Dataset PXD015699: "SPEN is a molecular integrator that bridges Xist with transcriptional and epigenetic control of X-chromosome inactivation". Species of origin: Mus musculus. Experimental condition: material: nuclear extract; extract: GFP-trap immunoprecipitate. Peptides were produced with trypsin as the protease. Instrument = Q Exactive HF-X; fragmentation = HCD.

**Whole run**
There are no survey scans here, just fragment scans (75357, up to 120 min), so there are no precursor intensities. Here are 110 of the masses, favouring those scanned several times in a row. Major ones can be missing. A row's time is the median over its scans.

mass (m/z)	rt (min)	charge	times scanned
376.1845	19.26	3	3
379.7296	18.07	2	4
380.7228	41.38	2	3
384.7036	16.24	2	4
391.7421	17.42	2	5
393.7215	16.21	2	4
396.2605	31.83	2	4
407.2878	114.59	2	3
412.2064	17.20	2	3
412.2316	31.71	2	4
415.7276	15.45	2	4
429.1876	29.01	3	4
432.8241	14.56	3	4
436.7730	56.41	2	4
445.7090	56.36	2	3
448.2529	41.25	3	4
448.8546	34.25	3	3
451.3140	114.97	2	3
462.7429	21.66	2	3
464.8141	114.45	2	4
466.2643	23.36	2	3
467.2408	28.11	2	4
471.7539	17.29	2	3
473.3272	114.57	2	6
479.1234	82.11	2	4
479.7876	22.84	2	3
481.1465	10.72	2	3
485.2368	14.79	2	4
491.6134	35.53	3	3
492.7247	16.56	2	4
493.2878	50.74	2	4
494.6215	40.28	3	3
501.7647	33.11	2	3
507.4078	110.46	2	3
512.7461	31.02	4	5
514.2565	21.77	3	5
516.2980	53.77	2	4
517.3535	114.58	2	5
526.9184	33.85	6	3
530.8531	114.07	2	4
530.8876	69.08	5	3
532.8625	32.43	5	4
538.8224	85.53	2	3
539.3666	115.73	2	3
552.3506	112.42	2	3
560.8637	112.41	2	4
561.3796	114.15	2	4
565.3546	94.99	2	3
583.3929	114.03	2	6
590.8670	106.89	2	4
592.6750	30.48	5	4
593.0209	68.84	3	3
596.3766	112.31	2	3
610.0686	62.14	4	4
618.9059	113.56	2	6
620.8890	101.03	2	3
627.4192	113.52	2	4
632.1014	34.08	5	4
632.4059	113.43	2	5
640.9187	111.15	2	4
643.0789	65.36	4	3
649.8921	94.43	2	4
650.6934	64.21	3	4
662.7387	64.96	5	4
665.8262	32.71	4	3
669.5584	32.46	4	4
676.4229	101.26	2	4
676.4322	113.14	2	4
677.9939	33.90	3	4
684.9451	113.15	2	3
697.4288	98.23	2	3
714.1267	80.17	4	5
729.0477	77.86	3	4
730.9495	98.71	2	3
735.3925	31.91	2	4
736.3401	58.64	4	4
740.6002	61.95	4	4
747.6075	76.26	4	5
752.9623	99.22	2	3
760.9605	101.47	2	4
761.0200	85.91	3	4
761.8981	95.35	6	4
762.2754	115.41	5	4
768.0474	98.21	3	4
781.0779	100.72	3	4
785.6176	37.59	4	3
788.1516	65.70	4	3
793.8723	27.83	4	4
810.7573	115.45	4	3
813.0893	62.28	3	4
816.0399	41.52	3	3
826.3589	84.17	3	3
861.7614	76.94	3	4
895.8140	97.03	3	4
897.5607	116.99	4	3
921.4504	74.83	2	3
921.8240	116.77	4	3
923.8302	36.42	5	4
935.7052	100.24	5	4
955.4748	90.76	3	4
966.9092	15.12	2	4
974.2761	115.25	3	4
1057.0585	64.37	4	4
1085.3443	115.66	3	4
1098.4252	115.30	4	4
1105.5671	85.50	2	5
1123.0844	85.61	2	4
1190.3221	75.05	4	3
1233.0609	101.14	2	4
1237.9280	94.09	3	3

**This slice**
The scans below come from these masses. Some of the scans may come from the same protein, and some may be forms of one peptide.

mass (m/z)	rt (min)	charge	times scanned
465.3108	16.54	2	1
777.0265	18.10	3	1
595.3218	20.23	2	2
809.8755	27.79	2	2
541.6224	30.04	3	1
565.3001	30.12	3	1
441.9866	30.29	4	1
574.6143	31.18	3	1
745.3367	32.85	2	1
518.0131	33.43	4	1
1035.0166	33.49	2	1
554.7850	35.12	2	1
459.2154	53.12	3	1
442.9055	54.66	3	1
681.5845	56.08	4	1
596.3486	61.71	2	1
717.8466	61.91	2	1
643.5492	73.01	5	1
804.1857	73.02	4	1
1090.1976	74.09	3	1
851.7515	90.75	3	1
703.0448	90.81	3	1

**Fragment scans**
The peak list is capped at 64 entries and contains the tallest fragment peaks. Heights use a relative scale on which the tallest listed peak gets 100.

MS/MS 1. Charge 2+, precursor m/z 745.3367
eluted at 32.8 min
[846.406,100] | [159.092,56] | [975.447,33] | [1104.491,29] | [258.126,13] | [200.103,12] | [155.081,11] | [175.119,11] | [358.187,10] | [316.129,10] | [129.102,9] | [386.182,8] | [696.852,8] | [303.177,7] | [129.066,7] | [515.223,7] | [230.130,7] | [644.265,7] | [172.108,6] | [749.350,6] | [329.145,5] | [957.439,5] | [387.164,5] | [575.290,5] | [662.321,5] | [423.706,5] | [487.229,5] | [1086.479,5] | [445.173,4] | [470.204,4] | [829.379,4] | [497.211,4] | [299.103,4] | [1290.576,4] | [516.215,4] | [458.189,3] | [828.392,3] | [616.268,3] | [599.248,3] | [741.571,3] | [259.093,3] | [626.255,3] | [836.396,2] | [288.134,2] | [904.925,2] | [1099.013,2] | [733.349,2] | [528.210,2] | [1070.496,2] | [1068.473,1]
Annotation: 175.119: y1 +R | 575.290: y6 | 662.321: y7 +S | 749.350: y8 +S | 846.406: y9 +P | 423.706: y9^2+ | 975.447: y10 +E | 1104.491: y11 +E | 1290.576: y12 +W | 129.066: b2 +GA | 200.103: b3 +A | 386.182: b4 +W | 515.223: b5 +E | 644.265: b6 +E | 828.392: y9-H2O | 829.379: y9-NH3 | 957.439: y10-H2O | 1086.479: y11-H2O | 497.211: b5-H2O | 626.255: b6-H2O | 172.108: a3 | 358.187: a4 | 487.229: a5 | 616.268: a6 | 230.130: internal AW-CO | 258.126: internal AW | 259.093: internal EE | 288.134: internal WE-CO | 316.129: internal WE | 329.145: internal PSSG | 387.164: internal AWE | 445.173: internal WEE | 159.092: imm(W)
Possible sequences:
#1 GAAWEEPSSGNGTAR, probability 99%
Protein: Protein RCC2 (Rcc2, Q8BK67)

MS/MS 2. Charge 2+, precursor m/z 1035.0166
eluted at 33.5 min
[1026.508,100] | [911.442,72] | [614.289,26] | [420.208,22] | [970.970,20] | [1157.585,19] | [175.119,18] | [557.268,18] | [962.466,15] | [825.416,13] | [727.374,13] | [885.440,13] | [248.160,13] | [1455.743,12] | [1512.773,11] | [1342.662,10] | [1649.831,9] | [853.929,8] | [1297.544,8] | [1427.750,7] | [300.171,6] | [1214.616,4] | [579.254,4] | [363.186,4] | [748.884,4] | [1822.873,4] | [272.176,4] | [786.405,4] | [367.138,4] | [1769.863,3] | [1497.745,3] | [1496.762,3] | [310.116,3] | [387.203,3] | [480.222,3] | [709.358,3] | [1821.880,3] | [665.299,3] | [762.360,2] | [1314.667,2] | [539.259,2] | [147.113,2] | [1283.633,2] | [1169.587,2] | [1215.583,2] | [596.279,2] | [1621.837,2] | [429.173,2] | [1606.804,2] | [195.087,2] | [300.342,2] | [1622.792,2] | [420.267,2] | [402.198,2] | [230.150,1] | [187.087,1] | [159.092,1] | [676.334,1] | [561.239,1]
Annotation: 147.113: y1 +K | 248.160: y2 +T | 363.186: y3 +D | 420.208: y4 +G | 557.268: y5 +H | 614.289: y6 +G | 727.374: y7 +L | 1169.587: y11 | 1283.633: y12 +N | 1496.762: y14 +GR | 748.884: y14^2+ | 1769.863: y16 +SW | 885.440: y16^2+ | 300.171: b2 +LW | 387.203: b3 +S | 786.405: b6 +WGR | 1157.585: b9 +NEK | 1214.616: b10 +G | 1342.662: b11 +Q | 1455.743: b12 +L | 1512.773: b13 +G | 1649.831: b14 +H | 825.416: b14^2+ | 853.929: b15^2+ +G | 1821.880: b16 +D | 911.442: b16^2+ | 230.150: y2-H2O | 402.198: y4-H2O | 539.259: y5-H2O | 596.279: y6-H2O | 709.358: y7-H2O | 272.176: a2 | 1314.667: a11 | 1427.750: a12 | 1621.837: a14 | 1026.508: p-NH3^2+ | 195.087: internal GH | 310.116: internal HGD | 367.138: internal GHGD | 159.092: imm(W) | 1822.873: b16 13C
Possible sequences:
#1 LWSWGRNEKGQLGHGDTK, probability 99%
Protein: Protein RCC2 (Rcc2, Q8BK67)

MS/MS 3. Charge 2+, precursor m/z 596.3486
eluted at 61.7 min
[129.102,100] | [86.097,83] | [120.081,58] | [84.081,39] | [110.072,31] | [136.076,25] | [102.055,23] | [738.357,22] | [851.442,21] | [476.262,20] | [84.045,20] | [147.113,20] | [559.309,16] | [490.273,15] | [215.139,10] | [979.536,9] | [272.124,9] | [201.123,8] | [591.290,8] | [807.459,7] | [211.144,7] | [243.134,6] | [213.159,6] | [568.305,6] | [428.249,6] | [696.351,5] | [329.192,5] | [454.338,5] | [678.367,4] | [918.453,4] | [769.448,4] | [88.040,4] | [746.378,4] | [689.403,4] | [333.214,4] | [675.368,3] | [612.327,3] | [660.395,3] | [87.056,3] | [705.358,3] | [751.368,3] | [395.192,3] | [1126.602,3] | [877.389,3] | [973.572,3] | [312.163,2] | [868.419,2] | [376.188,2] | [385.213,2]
Annotation: 329.192: y3 +PGR | 476.262: y4 +F | 591.290: y5 +D | 738.357: y6 +F | 851.442: y7 +L | 979.536: y8 +K | 490.273: y8^2+ | 213.159: b2 +LV | 454.338: b4 +KL | 312.163: y3-NH3 | 376.188: internal LFD | 84.081: imm(K-NH3) | 86.097: imm(L/I) | 88.040: imm(D) | 120.081: imm(F)
Possible sequences:
#1 LVKLFDFPGR, probability 99%
Protein: Protein RCC2 (Rcc2, Q8BK67)

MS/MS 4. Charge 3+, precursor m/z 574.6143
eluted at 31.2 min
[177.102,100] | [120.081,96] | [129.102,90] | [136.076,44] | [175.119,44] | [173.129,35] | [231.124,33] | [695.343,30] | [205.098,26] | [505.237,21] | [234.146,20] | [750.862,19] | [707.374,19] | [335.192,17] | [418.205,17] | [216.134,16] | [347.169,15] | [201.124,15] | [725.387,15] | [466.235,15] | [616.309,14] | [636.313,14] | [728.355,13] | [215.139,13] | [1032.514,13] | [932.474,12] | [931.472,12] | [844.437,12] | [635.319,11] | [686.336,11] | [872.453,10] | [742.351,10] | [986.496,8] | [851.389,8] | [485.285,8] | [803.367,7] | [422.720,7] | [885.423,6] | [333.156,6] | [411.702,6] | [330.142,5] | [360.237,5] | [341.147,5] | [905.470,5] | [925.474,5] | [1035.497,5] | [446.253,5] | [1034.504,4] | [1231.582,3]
Annotation: 234.146: y2 +SK | 335.192: y3 +T | 466.235: y4 +M | 707.374: y7 +GAL | 844.437: y8 +H | 422.720: y8^2+ | 931.472: y9 +S | 1032.514: y10 +T | 616.309: y12^2+ +AQ | 695.343: y14^2+ +GT | 205.098: b2 +GF | 333.156: b3 +Q | 129.102: y1-H2O | 216.134: y2-H2O | 686.336: y14-H2O^2+ | 750.862: y15-NH3^2+ | 177.102: a2 | 120.081: imm(F) | 932.474: y9 13C
Possible sequences:
#1 GFQGTAQTSHGALMTSK, probability 99%
Protein: Terminal nucleotidyltransferase 4B (Tent4b, Q68ED3)

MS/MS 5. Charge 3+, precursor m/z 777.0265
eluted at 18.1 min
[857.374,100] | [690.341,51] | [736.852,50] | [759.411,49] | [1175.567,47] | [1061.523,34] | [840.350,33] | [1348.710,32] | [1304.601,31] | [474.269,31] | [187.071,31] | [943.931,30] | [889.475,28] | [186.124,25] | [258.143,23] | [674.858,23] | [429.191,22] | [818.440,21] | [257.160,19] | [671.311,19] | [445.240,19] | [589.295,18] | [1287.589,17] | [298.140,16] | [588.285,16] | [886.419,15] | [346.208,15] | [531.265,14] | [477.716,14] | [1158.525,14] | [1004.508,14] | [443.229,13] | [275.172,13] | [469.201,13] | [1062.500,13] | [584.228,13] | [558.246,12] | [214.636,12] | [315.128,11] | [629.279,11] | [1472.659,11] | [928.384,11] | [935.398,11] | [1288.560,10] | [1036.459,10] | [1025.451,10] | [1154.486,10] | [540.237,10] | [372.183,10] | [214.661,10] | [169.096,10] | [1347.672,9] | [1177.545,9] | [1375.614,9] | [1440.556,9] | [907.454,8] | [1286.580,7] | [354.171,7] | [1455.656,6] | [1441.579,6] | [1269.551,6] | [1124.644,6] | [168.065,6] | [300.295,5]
Annotation: 275.172: y2 +QK | 346.208: y3 +A | 474.269: y4 +Q | 589.295: y5 +D | 690.341: y6 +T | 818.440: y7 +K | 889.475: y8 +A | 445.240: y8^2+ | 1004.508: y9 +D | 1061.523: y10 +G | 531.265: y10^2+ | 1175.567: y11 +N | 588.285: y11^2+ | 1304.601: y12 +E | 736.852: y14^2+ +PA | 886.419: y17^2+ +ANN | 943.931: y18^2+ +D | 187.071: b2 +AD | 315.128: b4 +AG | 443.229: b5 +K | 558.246: b6 +D | 857.374: b9 +ANN | 429.191: b9^2+ | 477.716: b10^2+ +P | 1025.451: b11 +A | 257.160: y2-H2O | 258.143: y2-NH3 | 1158.525: y11-NH3 | 1286.580: y12-H2O | 1287.589: y12-NH3 | 1455.656: y14-NH3 | 540.237: b6-H2O | 840.350: b9-NH3 | 469.201: b10-NH3^2+ | 169.096: internal PA | 186.124: internal GK | 298.140: internal PAE | 584.228: internal PAENGD
Possible sequences:
#1 ADAGKDANNPAENGDAKTDQAQK, probability 99%
Protein: Non-histone chromosomal protein HMG-17 (Hmgn2, P09602)

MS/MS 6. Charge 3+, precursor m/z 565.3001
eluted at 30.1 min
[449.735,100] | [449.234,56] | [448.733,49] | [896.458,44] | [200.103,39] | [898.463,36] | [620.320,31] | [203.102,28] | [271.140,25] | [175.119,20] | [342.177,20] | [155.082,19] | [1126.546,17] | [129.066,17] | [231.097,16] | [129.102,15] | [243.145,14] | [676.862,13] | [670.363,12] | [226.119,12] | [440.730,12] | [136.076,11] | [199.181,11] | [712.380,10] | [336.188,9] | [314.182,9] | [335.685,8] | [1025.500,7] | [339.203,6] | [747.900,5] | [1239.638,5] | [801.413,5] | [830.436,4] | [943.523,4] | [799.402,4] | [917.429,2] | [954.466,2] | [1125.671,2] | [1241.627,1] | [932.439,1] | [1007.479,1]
Annotation: 175.119: y1 +R | 670.363: y5 | 335.685: y5^2+ | 799.402: y6 +E | 896.458: y7 +P | 448.733: y7^2+ | 1025.500: y8 +E | 1126.546: y9 +T | 1239.638: y10 +I | 620.320: y10^2+ | 676.862: y11^2+ +I | 712.380: y12^2+ +A | 747.900: y13^2+ +A | 129.066: b2 +AG | 200.103: b3 +A | 271.140: b4 +A | 342.177: b5 +A | 243.145: a4 | 314.182: a5 | 203.102: internal TE-CO | 231.097: internal TE | 449.234: y7^2+ 13C
Possible sequences:
#1 AGAAAIITEPEHTKER, probability 99%
Protein: Protein RCC2 (Rcc2, Q8BK67)

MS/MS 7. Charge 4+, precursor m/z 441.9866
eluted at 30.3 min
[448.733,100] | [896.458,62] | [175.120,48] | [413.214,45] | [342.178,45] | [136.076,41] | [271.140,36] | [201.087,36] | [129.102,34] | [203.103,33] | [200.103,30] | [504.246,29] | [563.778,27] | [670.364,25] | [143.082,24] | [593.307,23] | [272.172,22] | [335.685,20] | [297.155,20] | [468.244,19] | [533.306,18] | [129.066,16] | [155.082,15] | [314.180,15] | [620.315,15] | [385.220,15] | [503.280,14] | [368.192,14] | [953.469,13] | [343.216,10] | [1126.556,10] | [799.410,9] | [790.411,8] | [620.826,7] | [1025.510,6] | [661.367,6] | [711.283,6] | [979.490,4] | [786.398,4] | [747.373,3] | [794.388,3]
Compared with scan 6, this peptide measures about 71.04 Da heavier. The peaks in common include scan 6's y5, y5^2+, y6, y7, y7^2+, y8, y9 and y10^2+. Moved by the same mass: that scan's b2 to 200.103 (b3 here), b3 to 271.140 (b4 here), b4 to 342.178 (b5 here), b5 to 413.214 (b6 here).
Annotation: 175.120: y1 +R | 533.306: y4 +TKE | 670.364: y5 +H | 335.685: y5^2+ | 799.410: y6 +E | 896.458: y7 +P | 448.733: y7^2+ | 1025.510: y8 +E | 1126.556: y9 +T | 563.778: y9^2+ | 620.315: y10^2+ +I | 143.082: b2 +AA | 200.103: b3 +G | 271.140: b4 +A | 342.178: b5 +A | 413.214: b6 +A | 504.246: y8-H2O^2+ | 314.180: a5 | 385.220: a6 | 129.066: internal AG | 593.307: internal PEHTK
Possible sequences:
#1 AAGAAAIITEPEHTKER, probability 99%
Protein: Protein RCC2 (Rcc2, Q8BK67)

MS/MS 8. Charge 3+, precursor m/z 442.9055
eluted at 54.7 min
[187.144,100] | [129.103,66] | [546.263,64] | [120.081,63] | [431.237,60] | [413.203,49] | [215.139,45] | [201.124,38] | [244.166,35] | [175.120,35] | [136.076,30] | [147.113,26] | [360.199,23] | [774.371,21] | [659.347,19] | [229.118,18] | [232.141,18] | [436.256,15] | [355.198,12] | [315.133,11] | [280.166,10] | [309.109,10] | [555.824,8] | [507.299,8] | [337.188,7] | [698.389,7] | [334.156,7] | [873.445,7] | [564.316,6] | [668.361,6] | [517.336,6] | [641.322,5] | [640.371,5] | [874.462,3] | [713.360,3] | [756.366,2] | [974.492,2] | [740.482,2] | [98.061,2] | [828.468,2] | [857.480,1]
Annotation: 175.120: y1 +R | 232.141: y2 +G | 360.199: y3 +Q | 431.237: y4 +A | 546.263: y5 +D | 659.347: y6 +L | 774.371: y7 +D | 873.445: y8 +V | 974.492: y9 +T | 668.361: b7 | 756.366: y7-H2O | 436.256: b5-H2O | 129.103: a2 | 640.371: a7 | 315.133: internal DAQ | 355.198: internal GVPT | 413.203: internal PTVD
Possible sequences:
#1 VGVPTVDLDAQGR, probability 99%
Protein: RNA helicase aquarius (Aqr, Q8CFQ3)

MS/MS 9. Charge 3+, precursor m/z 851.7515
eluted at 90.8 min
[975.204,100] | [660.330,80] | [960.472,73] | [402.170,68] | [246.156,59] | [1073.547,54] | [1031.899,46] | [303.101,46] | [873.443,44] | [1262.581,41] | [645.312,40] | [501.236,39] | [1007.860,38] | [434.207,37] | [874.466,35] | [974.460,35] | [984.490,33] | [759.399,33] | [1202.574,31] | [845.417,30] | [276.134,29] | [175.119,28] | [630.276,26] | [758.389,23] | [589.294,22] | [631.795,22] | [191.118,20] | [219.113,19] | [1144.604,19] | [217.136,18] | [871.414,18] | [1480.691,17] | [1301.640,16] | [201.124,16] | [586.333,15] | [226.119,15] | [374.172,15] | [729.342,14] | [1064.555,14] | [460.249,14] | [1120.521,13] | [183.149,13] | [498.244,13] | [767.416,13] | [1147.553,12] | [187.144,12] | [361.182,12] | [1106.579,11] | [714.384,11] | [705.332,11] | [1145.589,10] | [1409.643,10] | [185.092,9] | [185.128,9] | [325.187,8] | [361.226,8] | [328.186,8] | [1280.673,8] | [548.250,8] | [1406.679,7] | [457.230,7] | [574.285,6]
Annotation: 175.119: y1 +R | 246.156: y2 +A | 460.249: y4 +VD | 589.294: y5 +E | 660.330: y6 +A | 759.399: y7 +V | 873.443: y8 +N | 960.472: y9 +S | 1073.547: y10 +L | 1144.604: y11 +A | 1406.679: y13 +DF | 361.182: b4 | 498.244: b5 +H | 645.312: b6 +F | 871.414: b8 +PE | 984.490: b9 +L | 1147.553: b10 +Y | 574.285: b10^2+ | 1262.581: b11 +D | 631.795: b11^2+ | 1409.643: b12 +F | 705.332: b12^2+ | 1480.691: b13 +A | 974.460: b18-NH3^2+ | 185.128: internal AL | 191.118: internal AF-CO | 201.124: internal LS | 219.113: internal AF | 374.172: internal FPE
Possible sequences:
#1 AAFAHFPELYDFALSNVAEVDAR, probability 99%
Protein: RNA helicase aquarius (Aqr, Q8CFQ3)

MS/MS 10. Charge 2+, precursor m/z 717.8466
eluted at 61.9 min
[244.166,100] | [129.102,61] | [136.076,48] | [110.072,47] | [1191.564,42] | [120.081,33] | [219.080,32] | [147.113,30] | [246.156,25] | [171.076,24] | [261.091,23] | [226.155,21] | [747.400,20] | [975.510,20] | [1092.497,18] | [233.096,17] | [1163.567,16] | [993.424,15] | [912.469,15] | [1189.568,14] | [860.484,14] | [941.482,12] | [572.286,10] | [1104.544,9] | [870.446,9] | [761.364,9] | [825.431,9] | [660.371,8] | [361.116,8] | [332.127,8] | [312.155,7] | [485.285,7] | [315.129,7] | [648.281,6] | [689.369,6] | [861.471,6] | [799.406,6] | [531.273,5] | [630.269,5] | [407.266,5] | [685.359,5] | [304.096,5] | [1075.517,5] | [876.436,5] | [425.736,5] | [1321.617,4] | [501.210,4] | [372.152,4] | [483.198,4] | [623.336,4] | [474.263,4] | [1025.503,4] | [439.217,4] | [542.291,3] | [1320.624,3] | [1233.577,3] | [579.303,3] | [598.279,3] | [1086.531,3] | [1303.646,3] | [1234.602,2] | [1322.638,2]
Annotation: 246.156: y2 +AR | 474.263: y4 +ID | 660.371: y6 +SV | 747.400: y7 +S | 860.484: y8 +L | 975.510: y9 +D | 1303.646: y12 +EAQ | 261.091: b2 +ME | 332.127: b3 +A | 233.096: a2
Possible sequences:
#1 MEAQDLSSVIDAR, probability 99%
Protein: U3 small nucleolar RNA-associated protein 25 homolog (Utp25, Q8BTT6)

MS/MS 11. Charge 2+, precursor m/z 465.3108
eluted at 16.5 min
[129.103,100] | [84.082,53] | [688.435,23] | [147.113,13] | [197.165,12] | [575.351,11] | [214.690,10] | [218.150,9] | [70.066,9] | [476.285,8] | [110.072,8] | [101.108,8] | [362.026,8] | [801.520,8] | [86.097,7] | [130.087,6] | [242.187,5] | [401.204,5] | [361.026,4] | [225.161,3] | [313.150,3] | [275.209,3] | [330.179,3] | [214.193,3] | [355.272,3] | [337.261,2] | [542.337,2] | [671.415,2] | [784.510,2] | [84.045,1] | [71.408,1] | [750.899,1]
Annotation: 147.113: y1 +K | 275.209: y2 +K | 476.285: y4 +SN | 575.351: y5 +V | 688.435: y6 +I | 801.520: y7 +I | 242.187: b2 +KI | 355.272: b3 +I | 129.103: y1-H2O | 130.087: y1-NH3 | 671.415: y6-NH3 | 225.161: b2-NH3 | 337.261: b3-H2O | 101.108: a1 | 214.193: a2 | 330.179: internal SNK | 84.082: imm(K-NH3) | 86.097: imm(L/I)
Possible sequences:
#1 KIIVSNKK, probability 99%
Protein: U3 small nucleolar RNA-associated protein 25 homolog (Utp25, Q8BTT6)

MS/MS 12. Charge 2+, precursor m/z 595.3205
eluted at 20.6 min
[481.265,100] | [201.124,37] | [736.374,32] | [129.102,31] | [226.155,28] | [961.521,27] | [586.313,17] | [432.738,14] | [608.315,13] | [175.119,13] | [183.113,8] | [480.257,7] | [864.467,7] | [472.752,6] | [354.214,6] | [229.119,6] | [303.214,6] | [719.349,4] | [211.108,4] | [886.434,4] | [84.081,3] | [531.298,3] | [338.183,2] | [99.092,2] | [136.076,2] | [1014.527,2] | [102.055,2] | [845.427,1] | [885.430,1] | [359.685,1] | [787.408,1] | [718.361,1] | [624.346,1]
Annotation: 175.119: y1 +R | 338.183: y2 +Y | 480.257: y4 +AA | 608.315: y5 +Q | 736.374: y6 +Q | 864.467: y7 +K | 432.738: y7^2+ | 961.521: y8 +P | 481.265: y8^2+ | 229.119: b2 +EV | 719.349: y6-NH3 | 472.752: y8-NH3^2+ | 211.108: b2-H2O | 102.055: a1 | 201.124: a2 | 586.313: p-H2O^2+ | 226.155: internal PK | 354.214: internal PKQ | 624.346: internal PKQQAA | 84.081: imm(K-NH3) | 136.076: imm(Y)
Possible sequences:
#1 EVPKQQAAYR, probability 99%
Protein: Protein RCC2 (Rcc2, Q8BK67)

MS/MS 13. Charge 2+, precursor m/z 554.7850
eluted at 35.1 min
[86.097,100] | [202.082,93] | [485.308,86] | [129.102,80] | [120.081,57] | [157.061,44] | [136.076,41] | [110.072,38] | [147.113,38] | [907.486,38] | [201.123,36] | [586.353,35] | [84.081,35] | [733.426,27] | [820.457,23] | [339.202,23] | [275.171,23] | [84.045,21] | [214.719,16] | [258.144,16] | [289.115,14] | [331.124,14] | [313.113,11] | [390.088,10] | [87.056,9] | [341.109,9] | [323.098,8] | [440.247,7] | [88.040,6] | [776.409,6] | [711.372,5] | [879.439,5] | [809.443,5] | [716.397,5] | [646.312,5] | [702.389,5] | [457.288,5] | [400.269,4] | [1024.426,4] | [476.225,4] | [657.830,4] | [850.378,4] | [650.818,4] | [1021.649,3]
Annotation: 147.113: y1 +K | 275.171: y2 +Q | 485.308: y4 +PL | 586.353: y5 +T | 733.426: y6 +F | 820.457: y7 +S | 907.486: y8 +S | 202.082: b2 +SN | 289.115: b3 +S | 129.102: y1-H2O | 258.144: y2-NH3 | 716.397: y6-NH3 | 339.202: internal PLQ | 440.247: internal TPLQ | 84.045: imm(Q-NH3) | 84.081: imm(K-NH3) | 86.097: imm(L/I) | 87.056: imm(N) | 120.081: imm(F)
Possible sequences:
#1 SNSSFTPLQK, probability 99%
Protein: U3 small nucleolar RNA-associated protein 25 homolog (Utp25, Q8BTT6)

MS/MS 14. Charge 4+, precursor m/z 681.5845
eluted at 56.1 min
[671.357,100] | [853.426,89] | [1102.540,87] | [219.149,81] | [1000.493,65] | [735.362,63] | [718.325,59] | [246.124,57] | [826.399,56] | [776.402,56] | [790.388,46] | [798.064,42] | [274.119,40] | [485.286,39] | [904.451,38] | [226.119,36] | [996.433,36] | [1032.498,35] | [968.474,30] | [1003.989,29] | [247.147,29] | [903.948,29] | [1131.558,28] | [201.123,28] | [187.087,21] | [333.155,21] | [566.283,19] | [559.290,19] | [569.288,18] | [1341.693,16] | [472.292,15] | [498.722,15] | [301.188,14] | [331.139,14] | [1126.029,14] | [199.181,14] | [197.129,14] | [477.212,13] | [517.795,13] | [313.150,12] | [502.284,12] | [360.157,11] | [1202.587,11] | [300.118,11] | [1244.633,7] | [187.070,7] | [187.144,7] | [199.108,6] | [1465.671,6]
Annotation: 502.284: y4 | 1131.558: y9 | 566.283: y9^2+ | 1202.587: y10 +A | 1000.493: y18^2+ | 1102.540: y20^2+ +GF | 735.362: y20^3+ | 826.399: y22^3+ +SW | 247.147: b2 +VF | 853.426: y15-NH3^2+ | 219.149: a2 | 331.139: internal SWG | 360.157: internal EMV
Possible sequences:
#1 VFSWGFGGYGRLGHAEQKDEMVPR, probability 90%
Protein: Protein RCC2 (Rcc2, Q8BK67)

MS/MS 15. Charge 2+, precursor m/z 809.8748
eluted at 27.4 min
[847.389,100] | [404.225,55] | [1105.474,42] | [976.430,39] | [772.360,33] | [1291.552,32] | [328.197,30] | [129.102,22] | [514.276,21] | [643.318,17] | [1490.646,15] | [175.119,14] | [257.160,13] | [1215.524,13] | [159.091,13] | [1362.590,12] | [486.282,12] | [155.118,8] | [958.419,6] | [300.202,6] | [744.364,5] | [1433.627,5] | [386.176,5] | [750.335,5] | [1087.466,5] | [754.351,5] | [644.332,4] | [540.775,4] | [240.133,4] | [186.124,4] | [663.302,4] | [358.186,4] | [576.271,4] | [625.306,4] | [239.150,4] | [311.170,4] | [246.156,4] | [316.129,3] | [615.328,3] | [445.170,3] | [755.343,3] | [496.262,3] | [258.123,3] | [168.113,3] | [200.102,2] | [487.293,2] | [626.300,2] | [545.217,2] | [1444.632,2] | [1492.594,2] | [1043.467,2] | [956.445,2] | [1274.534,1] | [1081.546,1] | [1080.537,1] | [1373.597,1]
Annotation: 175.119: y1 +R | 246.156: y2 +A | 404.225: y4 +GT | 576.271: y6 +GN(deam) | 663.302: y7 +S | 750.335: y8 +S | 847.389: y9 +P | 976.430: y10 +E | 1105.474: y11 +E | 1291.552: y12 +W | 1362.590: y13 +A | 1433.627: y14 +A | 1490.646: y15 +G | 186.124: b2 +KG | 257.160: b3 +A | 328.197: b4 +A | 514.276: b5 +W | 643.318: b6 +E | 772.360: b7 +E | 956.445: b9 +PS | 1215.524: b12 +SGN(deam) | 1373.597: b14 +GT | 1444.632: b15 +A | 958.419: y10-H2O | 1087.466: y11-H2O | 1274.534: y12-NH3 | 168.113: b2-H2O | 239.150: b3-H2O | 240.133: b3-NH3 | 311.170: b4-NH3 | 496.262: b5-H2O | 625.306: b6-H2O | 754.351: b7-H2O | 300.202: a4 | 486.282: a5 | 615.328: a6 | 744.364: a7 | 200.102: internal GAA | 258.123: internal AW | 316.129: internal WE | 445.170: internal WEE | 159.091: imm(W)
Possible sequences:
#1 KGAAWEEPSSGN(deam)GTAR, probability 99%
Protein: Protein RCC2 (Rcc2, Q8BK67)

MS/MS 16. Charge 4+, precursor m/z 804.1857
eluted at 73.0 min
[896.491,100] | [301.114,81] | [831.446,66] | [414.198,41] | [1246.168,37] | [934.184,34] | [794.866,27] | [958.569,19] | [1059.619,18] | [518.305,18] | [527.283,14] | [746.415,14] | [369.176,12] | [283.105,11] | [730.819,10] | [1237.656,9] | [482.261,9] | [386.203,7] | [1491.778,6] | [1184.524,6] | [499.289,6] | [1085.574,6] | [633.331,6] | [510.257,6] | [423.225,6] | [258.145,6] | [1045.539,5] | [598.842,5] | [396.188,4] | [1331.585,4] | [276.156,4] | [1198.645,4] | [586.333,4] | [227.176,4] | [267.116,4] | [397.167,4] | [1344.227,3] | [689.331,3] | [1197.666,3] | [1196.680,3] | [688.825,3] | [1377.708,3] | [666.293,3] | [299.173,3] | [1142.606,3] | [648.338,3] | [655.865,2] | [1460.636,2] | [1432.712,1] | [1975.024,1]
Annotation: 518.305: y4 | 633.331: y5 +D | 746.415: y6 +L | 958.569: y8 +LV | 1059.619: y9 +T | 1196.680: y10 +H | 598.842: y10^2+ | 655.865: y11^2+ +N | 1246.168: y23^2+ | 1344.227: y25^2+ +PV | 896.491: y25^3+ | 934.184: y26^3+ +L | 301.114: b3 +DGQ | 414.198: b4 +I | 527.283: b5 +L | 1237.656: y23-NH3^2+ | 283.105: b3-H2O | 396.188: b4-H2O | 397.167: b4-NH3 | 510.257: b5-NH3 | 386.203: a4 | 499.289: a5 | 227.176: internal IL | 299.173: internal GQI
Possible sequences:
#1 DGQILPVPNVVVRDVACGANHTLVLDSQKR, probability 90%
Protein: Protein RCC2 (Rcc2, Q8BK67)

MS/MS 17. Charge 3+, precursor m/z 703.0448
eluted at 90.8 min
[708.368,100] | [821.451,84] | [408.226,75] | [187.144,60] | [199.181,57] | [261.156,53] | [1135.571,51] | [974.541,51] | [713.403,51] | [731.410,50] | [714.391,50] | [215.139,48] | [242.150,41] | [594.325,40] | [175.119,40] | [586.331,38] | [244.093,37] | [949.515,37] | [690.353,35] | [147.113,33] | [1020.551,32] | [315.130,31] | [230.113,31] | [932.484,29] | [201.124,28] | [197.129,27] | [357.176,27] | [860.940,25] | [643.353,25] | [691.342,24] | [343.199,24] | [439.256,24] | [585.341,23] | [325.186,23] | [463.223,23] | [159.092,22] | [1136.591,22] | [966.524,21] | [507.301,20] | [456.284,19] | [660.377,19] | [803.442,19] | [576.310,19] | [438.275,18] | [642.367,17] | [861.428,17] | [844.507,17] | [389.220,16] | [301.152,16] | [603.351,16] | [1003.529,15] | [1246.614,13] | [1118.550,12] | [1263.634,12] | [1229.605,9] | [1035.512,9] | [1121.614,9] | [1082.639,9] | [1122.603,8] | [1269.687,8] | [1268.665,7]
Annotation: 147.113: y1 +K | 261.156: y2 +N | 408.226: y3 +F | 507.301: y4 +V | 594.325: y5 +S | 708.368: y6 +N | 821.451: y7 +I | 949.515: y8 +Q | 1020.551: y9 +A | 1135.571: y10 +D | 1263.634: y11 +Q | 230.113: b2 +QT | 343.199: b3 +L | 456.284: b4 +L | 603.351: b5 +F | 660.377: b6 +G | 731.410: b7 +A | 576.310: y5-H2O | 690.353: y6-H2O | 691.342: y6-NH3 | 803.442: y7-H2O | 932.484: y8-NH3 | 1003.529: y9-NH3 | 1118.550: y10-NH3 | 1246.614: y11-NH3 | 325.186: b3-H2O | 438.275: b4-H2O | 439.256: b4-NH3 | 585.341: b5-H2O | 586.331: b5-NH3 | 642.367: b6-H2O | 643.353: b6-NH3 | 713.403: b7-H2O | 714.391: b7-NH3 | 1268.665: b12-H2O | 187.144: internal TL-CO | 197.129: internal TL-H2O | 215.139: internal TL | 242.150: internal LQ | 244.093: internal QD | 301.152: internal NSV | 315.130: internal QDA | 357.176: internal LQD | 389.220: internal LFGA
Possible sequences:
#1 QTLLFGALQDAQINSVFNK, probability 99%
Protein: U3 small nucleolar RNA-associated protein 25 homolog (Utp25, Q8BTT6)

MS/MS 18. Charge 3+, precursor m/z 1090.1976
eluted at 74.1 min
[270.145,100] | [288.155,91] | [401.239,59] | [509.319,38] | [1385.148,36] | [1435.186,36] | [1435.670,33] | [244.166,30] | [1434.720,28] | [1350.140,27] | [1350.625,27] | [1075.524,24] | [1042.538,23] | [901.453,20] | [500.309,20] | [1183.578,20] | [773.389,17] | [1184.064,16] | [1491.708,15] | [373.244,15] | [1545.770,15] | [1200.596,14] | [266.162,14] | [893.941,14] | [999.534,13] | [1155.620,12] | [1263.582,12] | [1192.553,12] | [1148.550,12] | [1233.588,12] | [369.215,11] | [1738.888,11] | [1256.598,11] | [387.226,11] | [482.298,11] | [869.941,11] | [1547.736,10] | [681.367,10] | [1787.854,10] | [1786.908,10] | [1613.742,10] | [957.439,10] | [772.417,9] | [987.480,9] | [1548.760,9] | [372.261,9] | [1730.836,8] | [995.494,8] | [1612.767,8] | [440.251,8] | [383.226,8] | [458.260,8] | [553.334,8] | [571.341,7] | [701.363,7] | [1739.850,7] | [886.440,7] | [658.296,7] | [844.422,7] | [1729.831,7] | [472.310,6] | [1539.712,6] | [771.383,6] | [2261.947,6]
Annotation: no ion series assigned
Possible sequences: not identified

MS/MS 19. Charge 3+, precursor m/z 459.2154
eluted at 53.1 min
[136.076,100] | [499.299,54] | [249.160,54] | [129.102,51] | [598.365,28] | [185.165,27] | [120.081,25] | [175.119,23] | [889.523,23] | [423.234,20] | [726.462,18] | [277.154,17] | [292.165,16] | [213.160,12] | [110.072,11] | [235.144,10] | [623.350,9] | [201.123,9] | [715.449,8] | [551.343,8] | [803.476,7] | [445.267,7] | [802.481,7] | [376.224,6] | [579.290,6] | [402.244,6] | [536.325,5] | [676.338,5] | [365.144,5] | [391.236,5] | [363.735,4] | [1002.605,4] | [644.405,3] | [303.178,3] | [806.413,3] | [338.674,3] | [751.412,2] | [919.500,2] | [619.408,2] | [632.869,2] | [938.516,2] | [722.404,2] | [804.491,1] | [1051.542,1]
Annotation: 175.119: y1 +R | 423.234: y3 +FT | 536.325: y4 +L | 623.350: y5 +S | 751.412: y6 +Q | 365.144: b3 +YSN | 303.178: y5-H2O^2+ | 120.081: imm(F) | 136.076: imm(Y)
Possible sequences:
#1 YSNMEQSLFTR, probability 99%
Protein: RNA helicase aquarius (Aqr, Q8CFQ3)
Apparently also in the isolation window: LYVIYKVPQVR (3+, m/z 459.95): 277.154: b2 | 376.224: b3 | 402.244: y3 | 499.299: y4 | 598.365: y5 | 726.462: y6 | 889.523: y7 | 1002.605: y8

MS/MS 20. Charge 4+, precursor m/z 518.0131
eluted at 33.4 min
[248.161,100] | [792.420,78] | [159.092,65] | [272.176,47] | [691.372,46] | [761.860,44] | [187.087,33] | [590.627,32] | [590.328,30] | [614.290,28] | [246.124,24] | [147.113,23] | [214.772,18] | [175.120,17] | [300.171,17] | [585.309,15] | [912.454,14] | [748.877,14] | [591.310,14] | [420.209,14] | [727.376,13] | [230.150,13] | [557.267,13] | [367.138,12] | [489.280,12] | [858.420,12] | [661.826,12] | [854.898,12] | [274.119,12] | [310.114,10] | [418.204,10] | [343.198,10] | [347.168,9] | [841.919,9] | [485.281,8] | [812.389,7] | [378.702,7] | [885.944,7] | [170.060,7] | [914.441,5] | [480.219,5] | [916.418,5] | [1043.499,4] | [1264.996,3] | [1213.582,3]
The same neutral mass as scan 2, at another charge and at about the same time. Recurring here: scan 2's b2, y1, y2, y4, y5, y6, y7 and y14^2+.
Annotation: 147.113: y1 +K | 248.161: y2 +T | 420.209: y4 +GD | 557.267: y5 +H | 614.290: y6 +G | 727.376: y7 +L | 912.454: y9 +GQ | 748.877: y14^2+ | 841.919: y15^2+ +W | 590.627: y16^3+ +S | 300.171: b2 +LW | 230.150: y2-H2O | 272.176: a2 | 246.124: internal WS-CO | 274.119: internal WS | 310.114: internal HGD | 367.138: internal GHGD | 159.092: imm(W)
Possible sequences:
#1 LWSWGRNEKGQLGHGDTK, probability 99%
Protein: Protein RCC2 (Rcc2, Q8BK67)

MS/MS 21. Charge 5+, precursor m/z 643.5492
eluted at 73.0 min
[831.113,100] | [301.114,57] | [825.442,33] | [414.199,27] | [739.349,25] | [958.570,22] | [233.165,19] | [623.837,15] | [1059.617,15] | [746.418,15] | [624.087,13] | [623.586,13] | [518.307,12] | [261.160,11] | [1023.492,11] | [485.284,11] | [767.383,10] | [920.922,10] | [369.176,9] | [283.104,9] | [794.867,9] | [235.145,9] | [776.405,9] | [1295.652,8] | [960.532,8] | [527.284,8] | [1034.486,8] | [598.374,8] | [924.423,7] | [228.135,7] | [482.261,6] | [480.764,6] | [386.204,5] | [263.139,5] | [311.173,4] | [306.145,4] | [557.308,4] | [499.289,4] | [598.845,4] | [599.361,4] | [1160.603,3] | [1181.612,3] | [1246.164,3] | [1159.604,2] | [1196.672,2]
Same neutral mass as scan 16, at another charge and at about the same time. The peaks in common include scan 16's b5, y4, y6, y8, y9, y10, y10^2+ and y23^2+.
Annotation: 518.307: y4 | 746.418: y6 +LD | 958.570: y8 +LV | 1059.617: y9 +T | 1196.672: y10 +H | 598.845: y10^2+ | 1246.164: y23^2+ | 831.113: y23^3+ | 301.114: b3 +DGQ | 414.199: b4 +I | 527.284: b5 +L | 283.104: b3-H2O | 386.204: a4 | 499.289: a5 | 311.173: internal VPN
Possible sequences:
#1 DGQILPVPNVVVRDVACGANHTLVLDSQKR, probability 90%
Protein: Protein RCC2 (Rcc2, Q8BK67)

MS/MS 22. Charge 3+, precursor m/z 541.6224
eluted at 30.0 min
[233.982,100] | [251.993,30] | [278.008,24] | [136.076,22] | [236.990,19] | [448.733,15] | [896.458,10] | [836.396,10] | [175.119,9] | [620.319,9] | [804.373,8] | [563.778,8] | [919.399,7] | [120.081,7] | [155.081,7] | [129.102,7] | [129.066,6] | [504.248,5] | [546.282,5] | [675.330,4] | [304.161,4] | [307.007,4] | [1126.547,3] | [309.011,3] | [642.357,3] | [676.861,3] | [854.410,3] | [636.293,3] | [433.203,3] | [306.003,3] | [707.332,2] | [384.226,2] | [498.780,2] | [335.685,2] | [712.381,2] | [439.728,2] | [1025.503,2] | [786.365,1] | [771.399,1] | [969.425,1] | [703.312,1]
Relative to scan 6, the neutral mass is about 71.03 Da lighter. The peaks in common include that scan's y5^2+, y7, y7^2+, y8, y9, y10^2+, y11^2+ and y12^2+. Moved by the same mass: that scan's b3 to 129.066 (b2 here).
Annotation: 175.119: y1 +R | 304.161: y2 +E | 335.685: y5^2+ +HTK | 896.458: y7 +PE | 448.733: y7^2+ | 1025.503: y8 +E | 1126.547: y9 +T | 563.778: y9^2+ | 620.319: y10^2+ +I | 676.861: y11^2+ +I | 712.381: y12^2+ +A | 129.066: b2 +GA | 384.226: b5 +AAI | 439.728: y7-H2O^2+ | 504.248: y8-H2O^2+
Possible sequences:
#1 GAAAIITEPEHTKER, probability 99%
Protein: Protein RCC2 (Rcc2, Q8BK67)

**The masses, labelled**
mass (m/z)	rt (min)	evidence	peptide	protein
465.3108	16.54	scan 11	KIIVSNKK	Utp25
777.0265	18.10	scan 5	ADAGKDANNPAENGDAKTDQAQK	Hmgn2
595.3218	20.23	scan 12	EVPKQQAAYR	Rcc2
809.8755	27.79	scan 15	KGAAWEEPSSGN(deam)GTAR	Rcc2
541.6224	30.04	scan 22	GAAAIITEPEHTKER	Rcc2
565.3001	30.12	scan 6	AGAAAIITEPEHTKER	Rcc2
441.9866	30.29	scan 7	AAGAAAIITEPEHTKER	Rcc2
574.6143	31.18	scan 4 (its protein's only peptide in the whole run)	GFQGTAQTSHGALMTSK	Tent4b (rests on one peptide)
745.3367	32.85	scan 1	GAAWEEPSSGNGTAR	Rcc2
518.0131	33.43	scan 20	LWSWGRNEKGQLGHGDTK	Rcc2
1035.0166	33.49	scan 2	LWSWGRNEKGQLGHGDTK	Rcc2
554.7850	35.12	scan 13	SNSSFTPLQK	Utp25
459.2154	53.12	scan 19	YSNMEQSLFTR	Aqr
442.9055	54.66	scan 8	VGVPTVDLDAQGR	Aqr
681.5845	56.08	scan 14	VFSWGFGGYGRLGHAEQKDEMVPR	Rcc2
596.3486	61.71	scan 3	LVKLFDFPGR	Rcc2
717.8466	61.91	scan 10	MEAQDLSSVIDAR	Utp25
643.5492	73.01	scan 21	DGQILPVPNVVVRDVACGANHTLVLDSQKR	Rcc2
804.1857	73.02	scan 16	DGQILPVPNVVVRDVACGANHTLVLDSQKR	Rcc2
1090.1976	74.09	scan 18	unassigned	-
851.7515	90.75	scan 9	AAFAHFPELYDFALSNVAEVDAR	Aqr
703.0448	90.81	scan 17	QTLLFGALQDAQINSVFNK	Utp25

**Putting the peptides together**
- Scans 1, 2, 3, 6, 7, 12, 14, 15, 16, 20, 21 and 22: 10 peptides of Protein RCC2 (Rcc2, Q8BK67). These scans cover residues 5-20, 76-92, 119-128, 169-186 and 319-382 of its 520 residues.
- Scans 8, 9 and 19: 3 peptides of RNA helicase aquarius (Aqr, Q8CFQ3). These scans cover residues 340-362, 1116-1126 and 1130-1142 of its 1481 residues.
- Scans 10, 11, 13 and 17: 4 peptides of U3 small nucleolar RNA-associated protein 25 homolog (Utp25, Q8BTT6). These scans cover residues 287-296, 399-406, 546-564 and 598-610 of its 772 residues.